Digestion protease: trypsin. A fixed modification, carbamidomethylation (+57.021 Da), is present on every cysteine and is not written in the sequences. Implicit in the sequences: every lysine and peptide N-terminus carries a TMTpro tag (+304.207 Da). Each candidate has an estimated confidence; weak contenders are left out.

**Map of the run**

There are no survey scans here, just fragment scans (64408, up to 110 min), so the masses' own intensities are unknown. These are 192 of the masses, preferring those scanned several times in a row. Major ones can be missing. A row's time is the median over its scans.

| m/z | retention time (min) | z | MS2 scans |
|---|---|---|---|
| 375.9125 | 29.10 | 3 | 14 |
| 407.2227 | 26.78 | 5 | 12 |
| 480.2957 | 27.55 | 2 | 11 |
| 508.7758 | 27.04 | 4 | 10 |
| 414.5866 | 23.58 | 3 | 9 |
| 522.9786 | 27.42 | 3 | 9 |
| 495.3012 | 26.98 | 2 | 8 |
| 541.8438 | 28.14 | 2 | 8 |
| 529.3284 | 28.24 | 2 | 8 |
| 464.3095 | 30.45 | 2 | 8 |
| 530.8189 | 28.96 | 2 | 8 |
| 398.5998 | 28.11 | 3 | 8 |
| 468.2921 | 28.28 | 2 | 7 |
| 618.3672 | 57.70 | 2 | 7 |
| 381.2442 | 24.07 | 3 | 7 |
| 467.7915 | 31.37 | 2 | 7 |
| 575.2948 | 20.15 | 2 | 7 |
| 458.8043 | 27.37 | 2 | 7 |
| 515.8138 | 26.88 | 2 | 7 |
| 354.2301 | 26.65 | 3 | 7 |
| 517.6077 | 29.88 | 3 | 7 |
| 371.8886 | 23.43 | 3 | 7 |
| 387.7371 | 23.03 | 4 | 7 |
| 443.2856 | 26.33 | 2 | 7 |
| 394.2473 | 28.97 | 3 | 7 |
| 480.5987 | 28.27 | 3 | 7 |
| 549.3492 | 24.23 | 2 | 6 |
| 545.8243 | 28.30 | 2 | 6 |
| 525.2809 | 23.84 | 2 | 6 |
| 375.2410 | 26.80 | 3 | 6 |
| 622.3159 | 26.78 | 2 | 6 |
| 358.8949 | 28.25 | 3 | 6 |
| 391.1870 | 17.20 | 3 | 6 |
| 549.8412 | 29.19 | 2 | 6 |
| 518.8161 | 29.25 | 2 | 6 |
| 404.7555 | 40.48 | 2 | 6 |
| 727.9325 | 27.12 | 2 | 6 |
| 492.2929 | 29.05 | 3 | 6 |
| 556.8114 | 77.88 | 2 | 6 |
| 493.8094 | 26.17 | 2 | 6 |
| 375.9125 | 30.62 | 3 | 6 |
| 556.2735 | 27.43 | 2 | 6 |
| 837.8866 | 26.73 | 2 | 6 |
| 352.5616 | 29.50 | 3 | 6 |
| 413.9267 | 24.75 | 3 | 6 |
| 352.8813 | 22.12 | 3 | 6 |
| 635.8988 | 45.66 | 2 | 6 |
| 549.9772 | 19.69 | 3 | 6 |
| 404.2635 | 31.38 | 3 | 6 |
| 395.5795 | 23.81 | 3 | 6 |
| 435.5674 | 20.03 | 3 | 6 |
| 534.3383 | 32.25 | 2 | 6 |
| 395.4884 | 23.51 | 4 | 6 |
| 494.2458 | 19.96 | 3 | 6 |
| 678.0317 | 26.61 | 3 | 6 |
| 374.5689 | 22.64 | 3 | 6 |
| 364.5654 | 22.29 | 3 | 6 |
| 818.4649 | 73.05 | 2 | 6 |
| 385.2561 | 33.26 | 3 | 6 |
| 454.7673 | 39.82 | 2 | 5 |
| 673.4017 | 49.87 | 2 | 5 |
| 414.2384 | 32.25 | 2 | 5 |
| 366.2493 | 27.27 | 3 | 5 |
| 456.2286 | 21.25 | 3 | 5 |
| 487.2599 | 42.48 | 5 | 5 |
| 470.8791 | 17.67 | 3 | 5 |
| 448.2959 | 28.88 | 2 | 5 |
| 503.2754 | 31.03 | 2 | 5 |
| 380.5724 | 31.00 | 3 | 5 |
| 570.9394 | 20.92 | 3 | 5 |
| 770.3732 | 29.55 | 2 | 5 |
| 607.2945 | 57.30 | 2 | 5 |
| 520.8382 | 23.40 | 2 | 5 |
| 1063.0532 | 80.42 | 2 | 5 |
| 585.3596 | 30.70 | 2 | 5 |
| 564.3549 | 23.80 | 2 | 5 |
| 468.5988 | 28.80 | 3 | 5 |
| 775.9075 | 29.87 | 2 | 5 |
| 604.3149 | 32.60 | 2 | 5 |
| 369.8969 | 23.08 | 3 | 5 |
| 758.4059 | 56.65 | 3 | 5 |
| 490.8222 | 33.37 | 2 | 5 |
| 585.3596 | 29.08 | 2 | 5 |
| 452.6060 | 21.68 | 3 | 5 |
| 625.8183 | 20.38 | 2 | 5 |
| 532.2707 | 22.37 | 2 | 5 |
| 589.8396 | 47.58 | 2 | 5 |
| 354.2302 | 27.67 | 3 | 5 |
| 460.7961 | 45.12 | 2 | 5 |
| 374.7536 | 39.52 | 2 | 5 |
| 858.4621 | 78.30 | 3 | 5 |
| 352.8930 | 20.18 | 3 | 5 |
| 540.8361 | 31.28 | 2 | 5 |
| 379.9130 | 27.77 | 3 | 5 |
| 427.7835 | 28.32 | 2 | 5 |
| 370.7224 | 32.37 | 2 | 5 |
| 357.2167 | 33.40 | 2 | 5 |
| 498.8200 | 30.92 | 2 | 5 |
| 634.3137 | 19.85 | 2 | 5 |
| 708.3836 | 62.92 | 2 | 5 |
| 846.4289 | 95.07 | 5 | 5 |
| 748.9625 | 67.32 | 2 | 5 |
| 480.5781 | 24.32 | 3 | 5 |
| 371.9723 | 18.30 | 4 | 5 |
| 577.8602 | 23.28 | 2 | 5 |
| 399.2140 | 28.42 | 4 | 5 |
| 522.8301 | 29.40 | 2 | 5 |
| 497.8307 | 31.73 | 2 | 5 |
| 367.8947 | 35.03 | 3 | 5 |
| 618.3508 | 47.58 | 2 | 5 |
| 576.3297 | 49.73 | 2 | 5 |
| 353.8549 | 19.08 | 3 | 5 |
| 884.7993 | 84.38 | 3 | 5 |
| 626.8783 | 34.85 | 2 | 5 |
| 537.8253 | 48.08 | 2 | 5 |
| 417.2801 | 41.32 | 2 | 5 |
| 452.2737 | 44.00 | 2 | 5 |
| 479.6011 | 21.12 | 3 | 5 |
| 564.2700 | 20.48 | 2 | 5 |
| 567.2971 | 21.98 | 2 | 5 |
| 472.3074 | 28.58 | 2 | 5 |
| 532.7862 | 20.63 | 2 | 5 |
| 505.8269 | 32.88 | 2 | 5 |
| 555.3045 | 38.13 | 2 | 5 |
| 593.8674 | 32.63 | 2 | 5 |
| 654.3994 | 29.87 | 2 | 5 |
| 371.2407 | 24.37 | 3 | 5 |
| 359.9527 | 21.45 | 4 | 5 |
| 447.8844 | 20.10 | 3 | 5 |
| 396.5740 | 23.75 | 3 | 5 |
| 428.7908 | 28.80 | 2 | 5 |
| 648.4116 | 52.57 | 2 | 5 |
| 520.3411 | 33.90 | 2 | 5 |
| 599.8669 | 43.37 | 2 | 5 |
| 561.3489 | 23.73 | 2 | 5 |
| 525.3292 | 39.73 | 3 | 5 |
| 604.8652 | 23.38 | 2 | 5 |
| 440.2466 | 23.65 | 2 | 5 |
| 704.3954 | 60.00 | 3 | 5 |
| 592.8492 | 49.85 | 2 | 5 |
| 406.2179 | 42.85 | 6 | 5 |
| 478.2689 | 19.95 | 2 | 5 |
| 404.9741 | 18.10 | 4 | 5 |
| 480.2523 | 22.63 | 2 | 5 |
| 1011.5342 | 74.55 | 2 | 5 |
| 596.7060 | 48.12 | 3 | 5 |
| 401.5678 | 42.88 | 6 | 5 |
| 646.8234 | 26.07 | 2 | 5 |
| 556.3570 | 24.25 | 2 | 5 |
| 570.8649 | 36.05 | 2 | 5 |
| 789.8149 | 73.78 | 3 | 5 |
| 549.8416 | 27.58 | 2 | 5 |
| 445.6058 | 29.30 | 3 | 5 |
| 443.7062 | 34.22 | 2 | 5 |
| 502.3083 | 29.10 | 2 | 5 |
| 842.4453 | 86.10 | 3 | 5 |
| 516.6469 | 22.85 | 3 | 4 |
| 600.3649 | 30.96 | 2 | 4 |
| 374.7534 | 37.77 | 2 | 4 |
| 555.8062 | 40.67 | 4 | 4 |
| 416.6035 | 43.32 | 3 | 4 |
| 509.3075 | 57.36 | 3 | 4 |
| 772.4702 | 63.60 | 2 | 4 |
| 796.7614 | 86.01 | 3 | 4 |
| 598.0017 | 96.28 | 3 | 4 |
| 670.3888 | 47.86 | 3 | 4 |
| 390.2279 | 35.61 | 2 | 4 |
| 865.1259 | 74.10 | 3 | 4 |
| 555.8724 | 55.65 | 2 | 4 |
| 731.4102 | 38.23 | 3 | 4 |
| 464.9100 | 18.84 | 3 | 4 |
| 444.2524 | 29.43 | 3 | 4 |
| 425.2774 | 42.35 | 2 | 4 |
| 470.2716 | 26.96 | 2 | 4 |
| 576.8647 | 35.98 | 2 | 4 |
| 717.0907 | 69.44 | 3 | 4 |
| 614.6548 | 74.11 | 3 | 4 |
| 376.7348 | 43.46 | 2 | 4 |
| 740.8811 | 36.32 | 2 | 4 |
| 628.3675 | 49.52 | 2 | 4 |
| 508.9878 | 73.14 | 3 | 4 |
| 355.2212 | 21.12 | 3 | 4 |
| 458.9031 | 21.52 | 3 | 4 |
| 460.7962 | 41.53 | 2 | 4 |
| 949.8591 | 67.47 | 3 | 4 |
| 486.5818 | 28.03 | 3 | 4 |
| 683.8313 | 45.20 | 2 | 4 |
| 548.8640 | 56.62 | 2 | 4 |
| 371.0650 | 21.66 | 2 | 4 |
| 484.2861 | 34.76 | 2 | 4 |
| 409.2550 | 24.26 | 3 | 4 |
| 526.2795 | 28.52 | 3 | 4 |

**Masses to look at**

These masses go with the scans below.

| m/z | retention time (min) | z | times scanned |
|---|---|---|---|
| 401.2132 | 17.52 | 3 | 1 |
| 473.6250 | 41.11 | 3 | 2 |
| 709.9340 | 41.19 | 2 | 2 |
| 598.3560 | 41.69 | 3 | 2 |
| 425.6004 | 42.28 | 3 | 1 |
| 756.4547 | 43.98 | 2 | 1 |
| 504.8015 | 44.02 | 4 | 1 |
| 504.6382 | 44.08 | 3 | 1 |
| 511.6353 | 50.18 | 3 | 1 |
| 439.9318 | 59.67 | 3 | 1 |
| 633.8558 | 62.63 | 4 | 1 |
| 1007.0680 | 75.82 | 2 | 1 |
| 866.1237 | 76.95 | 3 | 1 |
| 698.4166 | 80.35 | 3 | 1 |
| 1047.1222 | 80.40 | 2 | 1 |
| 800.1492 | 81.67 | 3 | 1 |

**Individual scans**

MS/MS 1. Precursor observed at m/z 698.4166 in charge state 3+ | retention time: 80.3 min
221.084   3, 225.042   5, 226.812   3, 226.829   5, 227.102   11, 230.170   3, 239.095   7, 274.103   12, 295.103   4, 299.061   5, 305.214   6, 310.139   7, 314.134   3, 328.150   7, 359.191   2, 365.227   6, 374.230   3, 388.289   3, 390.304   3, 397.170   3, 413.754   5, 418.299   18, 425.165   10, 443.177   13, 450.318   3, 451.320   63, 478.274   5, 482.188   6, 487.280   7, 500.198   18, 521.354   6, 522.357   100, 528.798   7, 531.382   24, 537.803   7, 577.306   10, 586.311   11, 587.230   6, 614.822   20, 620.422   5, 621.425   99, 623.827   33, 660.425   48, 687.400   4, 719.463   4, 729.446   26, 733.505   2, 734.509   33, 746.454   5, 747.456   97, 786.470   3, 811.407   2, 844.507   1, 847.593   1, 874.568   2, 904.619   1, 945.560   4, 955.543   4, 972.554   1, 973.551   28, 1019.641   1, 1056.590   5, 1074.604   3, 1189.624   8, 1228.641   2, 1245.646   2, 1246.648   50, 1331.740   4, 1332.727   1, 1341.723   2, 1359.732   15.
Top hit: LIESPETDGLIVAK
Assignment confidence: 99%
Fragment ions: 227.102: internal PE, 274.103: internal TDG, 305.214: tag ion, 310.139: internal PET-H2O, 314.134: internal ESP, 328.150: internal PET, 390.304: a1, 418.299: b1, 443.177: internal ESPE, 451.320: y1, 500.198: internal PETDG, 522.357: y2, 531.382: b2, 621.425: y3, 660.425: b3, 719.463: a4, 729.446: b4-H2O, 734.509: y4, 747.456: b4, 844.507: b5, 847.593: y5, 904.619: y6, 945.560: a6, 955.543: b6-H2O, 973.551: b6, 1019.641: y7, 1056.590: b7-H2O, 1074.604: b7, 1189.624: b8, 1228.641: b9-H2O, 1246.648: b9, 1331.740: a10, 1341.723: b10-H2O, 1359.732: b10

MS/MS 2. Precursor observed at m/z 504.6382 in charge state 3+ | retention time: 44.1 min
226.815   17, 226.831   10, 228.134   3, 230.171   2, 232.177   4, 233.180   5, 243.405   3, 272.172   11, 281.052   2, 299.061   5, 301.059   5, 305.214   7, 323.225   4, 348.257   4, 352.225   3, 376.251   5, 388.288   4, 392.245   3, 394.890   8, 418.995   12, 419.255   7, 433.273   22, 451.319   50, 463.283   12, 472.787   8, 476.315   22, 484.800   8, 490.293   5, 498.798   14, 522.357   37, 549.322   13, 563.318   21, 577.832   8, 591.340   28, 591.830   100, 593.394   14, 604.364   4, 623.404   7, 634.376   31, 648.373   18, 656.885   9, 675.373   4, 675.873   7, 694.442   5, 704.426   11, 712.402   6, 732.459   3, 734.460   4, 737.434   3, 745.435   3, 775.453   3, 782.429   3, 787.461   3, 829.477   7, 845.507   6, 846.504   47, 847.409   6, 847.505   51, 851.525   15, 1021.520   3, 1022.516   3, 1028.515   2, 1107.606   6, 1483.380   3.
Top hit: SAQLNATAK
Assignment confidence: 99%
Fragment ions: 305.214: tag ion, 392.245: b1, 451.319: y1, 463.283: b2, 522.357: y2, 591.340: b3, 623.404: y3, 694.442: y4, 704.426: b4

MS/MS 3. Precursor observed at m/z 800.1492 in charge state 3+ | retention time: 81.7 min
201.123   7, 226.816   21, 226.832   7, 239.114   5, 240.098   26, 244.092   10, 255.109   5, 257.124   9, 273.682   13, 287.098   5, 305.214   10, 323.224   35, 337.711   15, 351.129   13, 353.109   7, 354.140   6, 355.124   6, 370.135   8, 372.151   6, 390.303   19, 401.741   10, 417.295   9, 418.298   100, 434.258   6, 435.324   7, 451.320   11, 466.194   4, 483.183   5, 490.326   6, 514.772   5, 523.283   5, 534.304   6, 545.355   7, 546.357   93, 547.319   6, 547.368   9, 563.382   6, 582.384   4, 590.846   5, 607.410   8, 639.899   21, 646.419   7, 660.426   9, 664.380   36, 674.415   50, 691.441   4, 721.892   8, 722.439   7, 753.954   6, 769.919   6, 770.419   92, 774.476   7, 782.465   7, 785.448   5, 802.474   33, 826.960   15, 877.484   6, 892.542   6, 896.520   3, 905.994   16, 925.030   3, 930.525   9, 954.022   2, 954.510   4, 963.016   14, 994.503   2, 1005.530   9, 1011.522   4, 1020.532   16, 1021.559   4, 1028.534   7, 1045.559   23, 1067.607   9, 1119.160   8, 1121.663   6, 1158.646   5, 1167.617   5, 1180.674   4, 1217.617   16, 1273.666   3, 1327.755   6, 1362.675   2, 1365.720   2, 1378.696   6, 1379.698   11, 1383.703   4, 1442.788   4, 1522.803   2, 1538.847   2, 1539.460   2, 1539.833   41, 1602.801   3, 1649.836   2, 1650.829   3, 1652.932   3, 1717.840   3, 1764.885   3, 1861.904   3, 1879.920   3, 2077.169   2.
Top hit: EKLLADVEGLDGVK
Assignment confidence: 90%
Fragment ions: 305.214: tag ion, 434.258: b1, 451.320: y1, 490.326: b3++, 582.384: b5++, 607.410: y3, 639.899: b6++, 722.439: y4, 753.954: b8++, 782.465: b9++, 892.542: y6, 896.520: b11++, 925.030: b12++

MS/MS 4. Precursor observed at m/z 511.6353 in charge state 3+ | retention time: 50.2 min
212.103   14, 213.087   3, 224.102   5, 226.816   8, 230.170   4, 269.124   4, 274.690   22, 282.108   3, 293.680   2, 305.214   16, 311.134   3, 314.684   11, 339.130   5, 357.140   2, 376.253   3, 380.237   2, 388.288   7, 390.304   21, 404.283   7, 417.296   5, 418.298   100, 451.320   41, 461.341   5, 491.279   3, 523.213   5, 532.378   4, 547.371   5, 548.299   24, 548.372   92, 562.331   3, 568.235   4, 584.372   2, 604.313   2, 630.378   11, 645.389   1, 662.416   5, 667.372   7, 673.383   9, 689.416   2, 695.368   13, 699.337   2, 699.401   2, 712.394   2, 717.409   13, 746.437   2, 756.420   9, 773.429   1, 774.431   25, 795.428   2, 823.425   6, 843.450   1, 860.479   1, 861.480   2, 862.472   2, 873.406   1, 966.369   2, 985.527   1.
Top hit: IPN(deam)SGPNPK
Assignment confidence: 95%
Fragment ions: 212.103: internal PN, 213.087: internal PN(deam), 269.124: internal GPN, 274.690: y2++, 305.214: tag ion, 357.140: internal PN(deam)SG, 380.237: y4++, 390.304: a1, 418.298: b1, 451.320: y1, 548.372: y2, 568.235: internal PN(deam)SGPN, 630.378: b3, 645.389: y3-NH3, 662.416: y3, 689.416: a4, 699.401: b4-H2O, 717.409: b4, 746.437: a5, 756.420: b5-H2O, 774.431: b5, 985.527: b7

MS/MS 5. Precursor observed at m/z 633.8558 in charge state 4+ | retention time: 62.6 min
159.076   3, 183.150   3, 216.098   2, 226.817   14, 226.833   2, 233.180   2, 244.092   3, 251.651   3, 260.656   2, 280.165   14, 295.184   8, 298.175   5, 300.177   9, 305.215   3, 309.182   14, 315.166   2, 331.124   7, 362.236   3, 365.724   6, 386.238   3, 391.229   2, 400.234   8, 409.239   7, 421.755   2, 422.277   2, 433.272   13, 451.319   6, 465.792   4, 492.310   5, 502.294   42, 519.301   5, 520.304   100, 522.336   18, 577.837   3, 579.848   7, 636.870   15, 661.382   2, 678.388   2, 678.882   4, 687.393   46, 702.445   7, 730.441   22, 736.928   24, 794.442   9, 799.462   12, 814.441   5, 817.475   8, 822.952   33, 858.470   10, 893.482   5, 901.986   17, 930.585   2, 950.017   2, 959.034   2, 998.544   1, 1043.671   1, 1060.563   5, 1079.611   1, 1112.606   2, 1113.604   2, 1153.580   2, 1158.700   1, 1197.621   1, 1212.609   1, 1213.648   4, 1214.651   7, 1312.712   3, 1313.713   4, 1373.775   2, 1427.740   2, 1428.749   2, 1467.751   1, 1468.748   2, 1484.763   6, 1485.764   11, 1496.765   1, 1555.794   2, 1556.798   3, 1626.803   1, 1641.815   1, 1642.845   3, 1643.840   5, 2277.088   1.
Top hit: GASPLSAGDVTNDLSHVRK
Assignment confidence: 99%
Fragment ions: 159.076: internal AS, 216.098: internal TN, 244.092: internal AGD, 280.165: internal SPL-H2O, 298.175: internal SPL, 305.215: tag ion, 315.166: internal VTN, 331.124: internal TND, 362.236: b1, 422.277: y4++, 433.272: b2, 451.319: y1, 465.792: y5++, 492.310: a3, 502.294: b3-H2O, 520.304: b3, 522.336: y6++, 579.848: y7++, 636.870: y8++, 678.388: y9-H2O++, 678.882: y9-NH3++, 687.393: y9++, 702.445: a5, 730.441: b5, 736.928: y10++, 794.442: y11++, 799.462: b6-H2O, 814.441: y12-NH3++, 817.475: b6, 822.952: y12++, 858.470: y13++, 893.482: y14-NH3++, 901.986: y14++, 930.585: y5, 950.017: y15-NH3++, 998.544: y16-NH3++, 1043.671: y6, 1060.563: b9, 1158.700: y7, 1373.775: y9

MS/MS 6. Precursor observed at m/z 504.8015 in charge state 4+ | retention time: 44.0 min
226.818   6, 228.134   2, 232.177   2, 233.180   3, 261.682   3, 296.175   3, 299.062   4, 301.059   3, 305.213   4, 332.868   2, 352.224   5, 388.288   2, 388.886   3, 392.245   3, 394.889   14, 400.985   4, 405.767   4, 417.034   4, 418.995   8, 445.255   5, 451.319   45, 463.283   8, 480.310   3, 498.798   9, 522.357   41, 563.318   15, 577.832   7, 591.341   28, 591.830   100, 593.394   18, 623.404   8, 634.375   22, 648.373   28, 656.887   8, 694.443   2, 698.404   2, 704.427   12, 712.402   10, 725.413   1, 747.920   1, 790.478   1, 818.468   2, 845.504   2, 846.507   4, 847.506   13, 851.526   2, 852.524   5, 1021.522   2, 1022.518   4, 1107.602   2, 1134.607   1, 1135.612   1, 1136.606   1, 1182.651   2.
Top hit: RLVHGEEGLQAAK
Assignment confidence: 99%
Fragment ions: 261.682: y2++, 305.213: tag ion, 332.868: b6+++, 394.889: b8+++, 405.767: b4++, 451.319: y1, 498.798: b6++, 522.357: y2, 563.318: b7++, 591.830: b8++, 593.394: y3, 648.373: b9++, 704.427: y4-NH3, 712.402: b10++, 747.920: b11++, 1182.651: b8

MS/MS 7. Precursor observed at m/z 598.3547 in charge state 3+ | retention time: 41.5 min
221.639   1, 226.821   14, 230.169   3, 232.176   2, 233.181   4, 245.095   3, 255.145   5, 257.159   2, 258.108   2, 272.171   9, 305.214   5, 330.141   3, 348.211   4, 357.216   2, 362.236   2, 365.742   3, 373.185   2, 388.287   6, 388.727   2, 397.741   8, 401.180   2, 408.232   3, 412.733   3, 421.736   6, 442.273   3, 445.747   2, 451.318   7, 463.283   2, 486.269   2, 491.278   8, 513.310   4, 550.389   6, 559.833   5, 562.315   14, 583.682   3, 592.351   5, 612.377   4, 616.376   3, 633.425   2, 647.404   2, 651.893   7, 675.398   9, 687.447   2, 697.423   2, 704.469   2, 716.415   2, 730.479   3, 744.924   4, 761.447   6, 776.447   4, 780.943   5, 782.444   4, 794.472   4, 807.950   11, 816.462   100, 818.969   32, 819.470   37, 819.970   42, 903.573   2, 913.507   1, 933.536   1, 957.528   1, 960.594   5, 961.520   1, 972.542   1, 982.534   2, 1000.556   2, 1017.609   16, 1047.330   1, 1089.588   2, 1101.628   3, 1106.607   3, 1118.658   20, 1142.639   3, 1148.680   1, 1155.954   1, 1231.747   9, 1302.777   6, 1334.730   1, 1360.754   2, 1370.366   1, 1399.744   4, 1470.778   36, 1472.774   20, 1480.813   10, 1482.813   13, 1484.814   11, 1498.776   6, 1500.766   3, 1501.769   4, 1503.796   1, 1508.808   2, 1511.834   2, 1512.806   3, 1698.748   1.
Top hit: GEALTGGAQKPR
Assignment confidence: 99%
Fragment ions: 255.145: y2-NH3, 272.171: y2, 305.214: tag ion, 362.236: b1, 463.283: a2, 491.278: b2, 559.833: y8++, 562.315: b3, 592.351: precursor-H2O+++, 616.376: y9++, 647.404: a4, 651.893: y10++, 675.398: b4, 687.447: y3-NH3, 704.469: y3, 716.415: y11++, 761.447: b10++, 776.447: b5, 903.573: y5, 933.536: a8, 960.594: y6, 961.520: b8, 1017.609: y7, 1089.588: b9, 1101.628: y8-NH3, 1118.658: y8, 1231.747: y9, 1302.777: y10
Another precursor seems to contribute: HAVTEASPM(ox)VK, 3+, precursor 598.67. Ions: 451.318: y1, 513.310: b2, 550.389: y2, 612.377: b3, 697.423: y3, 794.472: y4, 913.507: b6

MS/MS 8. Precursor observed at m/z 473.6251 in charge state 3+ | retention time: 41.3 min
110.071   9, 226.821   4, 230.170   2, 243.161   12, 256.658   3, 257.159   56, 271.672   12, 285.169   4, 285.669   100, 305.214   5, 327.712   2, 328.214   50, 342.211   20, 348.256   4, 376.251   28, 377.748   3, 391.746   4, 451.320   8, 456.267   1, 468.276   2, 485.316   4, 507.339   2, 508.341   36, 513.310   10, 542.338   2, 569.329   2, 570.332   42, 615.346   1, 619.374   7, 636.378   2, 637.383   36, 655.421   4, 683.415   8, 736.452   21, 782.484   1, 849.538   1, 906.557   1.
Top hit: AHGIVEGK
Assignment confidence: 99%
Fragment ions: 110.071: immonium H, 257.159: b2++, 285.669: b3++, 305.214: tag ion, 342.211: b4++, 348.256: a1, 376.251: b1, 391.746: b5++, 451.320: y1, 456.267: b6++, 485.316: a2, 508.341: y2, 513.310: b2, 542.338: a3, 570.332: b3, 619.374: y3-H2O, 637.383: y3, 655.421: a4, 683.415: b4, 736.452: y4, 782.484: b5, 849.538: y5, 906.557: y6

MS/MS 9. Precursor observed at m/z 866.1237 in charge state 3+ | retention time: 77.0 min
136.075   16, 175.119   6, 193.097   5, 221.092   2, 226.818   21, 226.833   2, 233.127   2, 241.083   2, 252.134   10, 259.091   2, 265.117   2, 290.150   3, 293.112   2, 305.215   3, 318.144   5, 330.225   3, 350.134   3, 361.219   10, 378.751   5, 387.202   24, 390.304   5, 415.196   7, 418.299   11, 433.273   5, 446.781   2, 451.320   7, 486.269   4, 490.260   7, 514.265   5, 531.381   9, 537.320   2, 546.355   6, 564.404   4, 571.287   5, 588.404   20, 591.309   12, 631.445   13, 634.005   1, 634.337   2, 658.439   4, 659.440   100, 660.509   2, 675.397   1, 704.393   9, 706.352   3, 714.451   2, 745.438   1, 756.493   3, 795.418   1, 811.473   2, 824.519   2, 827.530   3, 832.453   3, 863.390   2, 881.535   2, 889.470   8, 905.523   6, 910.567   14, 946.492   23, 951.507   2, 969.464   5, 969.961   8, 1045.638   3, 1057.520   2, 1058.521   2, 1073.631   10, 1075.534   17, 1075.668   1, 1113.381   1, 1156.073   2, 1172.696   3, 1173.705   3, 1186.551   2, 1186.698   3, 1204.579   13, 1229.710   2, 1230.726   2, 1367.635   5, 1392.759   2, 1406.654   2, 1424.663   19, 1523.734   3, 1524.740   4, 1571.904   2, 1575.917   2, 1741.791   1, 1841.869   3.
Top hit: LIGAPPGYVGYEEGGQLTESVR
Assignment confidence: 99%
Fragment ions: 136.075: immonium Y, 175.119: y1, 193.097: internal GY-CO, 221.092: internal GY, 241.083: internal EE-H2O, 252.134: internal PPG, 259.091: internal EE, 265.117: internal YE-CO, 293.112: internal YE, 305.215: tag ion, 318.144: internal PGY, 350.134: internal GYE, 361.219: y3, 390.304: a1, 415.196: internal PPGY, 418.299: b1, 490.260: y4, 514.265: internal PPGYV, 531.381: b2, 571.287: internal PPGYVG, 588.404: b3, 591.309: y5, 631.445: a4, 659.440: b4, 704.393: y6, 756.493: b5, 832.453: y7, 889.470: y8, 910.567: b7, 946.492: y9, 969.464: y18++, 969.961: y18++ 13C, 1045.638: a8, 1057.520: y10-H2O, 1058.521: y10-H2O 13C, 1073.631: b8, 1075.534: y10, 1172.696: b9, 1173.705: b9 13C, 1204.579: y11, 1229.710: b10, 1367.635: y12, 1406.654: y13-H2O, 1424.663: y13, 1523.734: y14, 1524.740: y14 13C

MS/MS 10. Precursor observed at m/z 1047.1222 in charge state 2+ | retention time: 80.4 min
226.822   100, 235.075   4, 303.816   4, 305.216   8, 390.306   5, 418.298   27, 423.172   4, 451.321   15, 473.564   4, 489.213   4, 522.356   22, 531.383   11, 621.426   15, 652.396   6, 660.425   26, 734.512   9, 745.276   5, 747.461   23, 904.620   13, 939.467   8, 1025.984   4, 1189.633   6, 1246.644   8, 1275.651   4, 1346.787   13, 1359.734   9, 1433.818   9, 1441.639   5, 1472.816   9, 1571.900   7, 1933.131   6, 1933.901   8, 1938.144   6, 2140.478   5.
Same neutral mass as scan 1, in a different charge state and at about the same time. Shared peaks include that scan's b8, b9, b10, y1, y2, y3, y4 and y6.
Top hit: LIESPETDGLIVAK
Assignment confidence: 99%
Fragment ions: 305.216: tag ion, 390.306: a1, 418.298: b1, 451.321: y1, 522.356: y2, 531.383: b2, 621.426: y3, 660.425: b3, 734.512: y4, 747.461: b4, 904.620: y6, 1189.633: b8, 1246.644: b9, 1346.787: y10, 1359.734: b10, 1433.818: y11, 1472.816: b11, 1571.900: b12

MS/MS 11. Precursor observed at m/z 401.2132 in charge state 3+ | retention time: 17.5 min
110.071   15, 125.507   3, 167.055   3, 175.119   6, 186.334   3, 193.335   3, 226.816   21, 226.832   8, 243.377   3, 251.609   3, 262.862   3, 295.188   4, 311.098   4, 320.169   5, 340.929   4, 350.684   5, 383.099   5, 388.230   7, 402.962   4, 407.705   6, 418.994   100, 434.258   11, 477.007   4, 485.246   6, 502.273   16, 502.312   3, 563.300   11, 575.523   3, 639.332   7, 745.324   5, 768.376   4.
Top hit: EEHNNVR
Assignment confidence: 99%
Fragment ions: 110.071: immonium H, 175.119: y1, 320.169: y5++, 350.684: b3++, 388.230: y3, 407.705: b4++, 434.258: b1, 485.246: y4-NH3, 502.273: y4, 563.300: b2, 639.332: y5, 768.376: y6

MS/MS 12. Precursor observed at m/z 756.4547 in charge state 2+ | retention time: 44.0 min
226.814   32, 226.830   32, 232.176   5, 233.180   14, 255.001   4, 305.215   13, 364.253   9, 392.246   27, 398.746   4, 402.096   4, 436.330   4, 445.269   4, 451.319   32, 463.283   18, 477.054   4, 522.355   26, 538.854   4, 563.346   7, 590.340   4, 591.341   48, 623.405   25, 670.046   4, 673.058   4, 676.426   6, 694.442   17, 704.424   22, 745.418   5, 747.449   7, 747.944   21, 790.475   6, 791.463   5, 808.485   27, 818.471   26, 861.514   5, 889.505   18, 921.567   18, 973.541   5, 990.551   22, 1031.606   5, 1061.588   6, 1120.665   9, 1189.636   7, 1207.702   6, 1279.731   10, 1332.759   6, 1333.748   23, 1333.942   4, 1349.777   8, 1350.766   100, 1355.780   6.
The same neutral mass as scan 2, in a different charge state and at about the same time. Recurring here: scan 2's b1, b2, b3, b4, y1, y2, y3 and y4.
Top hit: SAQLNATAK
Assignment confidence: 99%
Fragment ions: 305.215: tag ion, 364.253: a1, 392.246: b1, 445.269: b2-H2O, 451.319: y1, 463.283: b2, 522.355: y2, 563.346: a3, 591.341: b3, 623.405: y3, 676.426: y4-H2O, 694.442: y4, 704.424: b4, 747.449: precursor-H2O++, 747.944: precursor-NH3++, 790.475: y5-H2O, 791.463: y5-NH3, 808.485: y5, 818.471: b5, 861.514: a6, 889.505: b6, 921.567: y6, 990.551: b7, 1031.606: y7-H2O, 1061.588: b8, 1120.665: y8

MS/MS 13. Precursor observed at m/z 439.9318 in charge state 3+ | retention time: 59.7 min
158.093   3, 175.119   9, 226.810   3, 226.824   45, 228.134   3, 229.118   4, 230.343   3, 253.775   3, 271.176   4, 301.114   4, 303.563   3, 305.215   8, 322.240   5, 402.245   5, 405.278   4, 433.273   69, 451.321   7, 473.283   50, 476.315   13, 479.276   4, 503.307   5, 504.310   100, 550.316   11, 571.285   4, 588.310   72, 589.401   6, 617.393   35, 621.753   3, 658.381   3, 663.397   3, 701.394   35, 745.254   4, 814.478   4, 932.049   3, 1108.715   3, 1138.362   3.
Top hit: QALIDANLR
Assignment confidence: 99%
Fragment ions: 158.093: y1-NH3, 175.119: y1, 228.134: internal NL, 229.118: internal ID, 271.176: y2-NH3, 301.114: internal DAN, 305.215: tag ion, 402.245: y3, 405.278: a1, 433.273: b1, 473.283: y4, 476.315: a2, 504.310: b2, 571.285: y5-NH3, 588.310: y5, 589.401: a3, 617.393: b3, 701.394: y6, 814.478: y7

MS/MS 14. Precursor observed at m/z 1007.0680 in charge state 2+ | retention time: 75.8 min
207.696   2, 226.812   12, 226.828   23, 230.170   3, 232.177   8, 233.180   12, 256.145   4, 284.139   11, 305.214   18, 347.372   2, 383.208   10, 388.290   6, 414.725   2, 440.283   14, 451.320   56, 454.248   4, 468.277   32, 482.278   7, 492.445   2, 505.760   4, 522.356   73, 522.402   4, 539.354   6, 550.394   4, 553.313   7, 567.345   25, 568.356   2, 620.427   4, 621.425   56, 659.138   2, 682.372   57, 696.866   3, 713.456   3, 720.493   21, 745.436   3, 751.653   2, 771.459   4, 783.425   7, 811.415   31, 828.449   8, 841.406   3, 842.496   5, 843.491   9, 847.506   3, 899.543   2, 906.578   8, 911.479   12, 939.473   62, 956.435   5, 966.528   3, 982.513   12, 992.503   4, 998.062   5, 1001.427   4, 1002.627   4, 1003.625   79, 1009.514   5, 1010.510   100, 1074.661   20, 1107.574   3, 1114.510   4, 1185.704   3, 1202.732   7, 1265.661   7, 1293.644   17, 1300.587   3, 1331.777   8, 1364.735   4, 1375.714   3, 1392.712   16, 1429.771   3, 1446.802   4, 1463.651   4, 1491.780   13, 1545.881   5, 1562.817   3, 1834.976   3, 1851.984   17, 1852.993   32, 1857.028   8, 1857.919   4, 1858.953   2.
Top hit: YVDEQAPWVVAK
Assignment confidence: 99%
Fragment ions: 256.145: internal PW-CO, 284.139: internal PW, 305.214: tag ion, 383.208: internal PWV, 440.283: a1, 451.320: y1, 468.277: b1, 482.278: internal PWVV, 522.356: y2, 539.354: a2, 553.313: internal PWVVA, 567.345: b2, 621.425: y3, 682.372: b3, 720.493: y4, 783.425: a4, 811.415: b4, 906.578: y5, 911.479: a5, 939.473: b5, 982.513: a6, 992.503: b6-H2O, 998.062: precursor-H2O++, 1003.625: y6, 1010.510: b6, 1074.661: y7, 1185.704: y8-NH3, 1293.644: b8, 1392.712: b9, 1429.771: y10-NH3, 1446.802: y10, 1491.780: b10, 1562.817: b11

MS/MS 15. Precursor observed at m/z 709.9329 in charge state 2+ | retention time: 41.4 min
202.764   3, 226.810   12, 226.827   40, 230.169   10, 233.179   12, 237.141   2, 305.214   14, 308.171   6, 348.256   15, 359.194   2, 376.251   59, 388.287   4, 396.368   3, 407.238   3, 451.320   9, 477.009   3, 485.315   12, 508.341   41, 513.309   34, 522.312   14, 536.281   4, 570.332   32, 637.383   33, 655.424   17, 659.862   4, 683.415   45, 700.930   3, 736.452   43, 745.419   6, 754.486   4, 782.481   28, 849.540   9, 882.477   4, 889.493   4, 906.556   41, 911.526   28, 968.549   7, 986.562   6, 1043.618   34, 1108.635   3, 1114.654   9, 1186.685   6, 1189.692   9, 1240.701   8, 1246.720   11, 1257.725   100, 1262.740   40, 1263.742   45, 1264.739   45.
The same neutral mass as scan 8, in a different charge state and at about the same time. The peaks in common include scan 8's b4, b5, y1, y2, y3, y4, y5 and y6.
Top hit: AHGIVEGK
Assignment confidence: 99%
Fragment ions: 305.214: tag ion, 308.171: internal HGI, 348.256: a1, 376.251: b1, 407.238: internal HGIV, 451.320: y1, 485.315: a2, 508.341: y2, 513.309: b2, 522.312: y7++, 570.332: b3, 637.383: y3, 655.424: a4, 683.415: b4, 700.930: precursor-H2O++, 736.452: y4, 754.486: a5, 782.481: b5, 849.540: y5, 906.556: y6, 911.526: b6, 968.549: b7, 1043.618: y7

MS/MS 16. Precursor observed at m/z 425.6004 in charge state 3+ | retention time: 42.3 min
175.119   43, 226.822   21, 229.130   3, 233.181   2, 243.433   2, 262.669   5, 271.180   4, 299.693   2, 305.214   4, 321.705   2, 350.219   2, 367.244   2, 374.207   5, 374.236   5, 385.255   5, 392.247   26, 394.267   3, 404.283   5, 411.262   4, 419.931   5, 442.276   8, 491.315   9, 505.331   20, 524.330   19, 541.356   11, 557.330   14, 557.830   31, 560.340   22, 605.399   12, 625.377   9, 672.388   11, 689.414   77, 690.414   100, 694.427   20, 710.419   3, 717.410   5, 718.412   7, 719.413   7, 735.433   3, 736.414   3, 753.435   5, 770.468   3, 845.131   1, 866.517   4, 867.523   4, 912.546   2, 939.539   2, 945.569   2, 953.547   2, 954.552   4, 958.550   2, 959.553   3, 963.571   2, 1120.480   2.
Top hit: SLQTPLRR
Assignment confidence: 95%
Fragment ions: 175.119: y1, 262.669: y4-NH3++, 271.180: y4++, 305.214: tag ion, 321.705: y5++, 367.244: internal PLR, 392.247: b1, 442.276: y7++, 505.331: b2, 524.330: y4-NH3, 541.356: y4, 605.399: a3, 625.377: y5-NH3, 717.410: b4-NH3, 753.435: y6-NH3, 770.468: y6, 866.517: y7-NH3, 867.523: y7-NH3 13C

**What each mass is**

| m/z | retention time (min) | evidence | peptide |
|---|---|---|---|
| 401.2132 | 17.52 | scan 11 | EEHNNVR |
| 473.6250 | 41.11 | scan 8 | AHGIVEGK |
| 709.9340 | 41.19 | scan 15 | AHGIVEGK |
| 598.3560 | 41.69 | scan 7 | GEALTGGAQKPR |
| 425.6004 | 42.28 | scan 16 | SLQTPLRR |
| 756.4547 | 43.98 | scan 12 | SAQLNATAK |
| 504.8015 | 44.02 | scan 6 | RLVHGEEGLQAAK |
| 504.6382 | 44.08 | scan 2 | SAQLNATAK |
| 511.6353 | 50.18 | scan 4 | IPN(deam)SGPNPK |
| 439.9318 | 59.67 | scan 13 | QALIDANLR |
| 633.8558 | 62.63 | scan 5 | GASPLSAGDVTNDLSHVRK |
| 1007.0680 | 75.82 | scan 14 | YVDEQAPWVVAK |
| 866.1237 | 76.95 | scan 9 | LIGAPPGYVGYEEGGQLTESVR |
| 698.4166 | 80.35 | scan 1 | LIESPETDGLIVAK |
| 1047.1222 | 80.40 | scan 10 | LIESPETDGLIVAK |
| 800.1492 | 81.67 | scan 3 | EKLLADVEGLDGVK |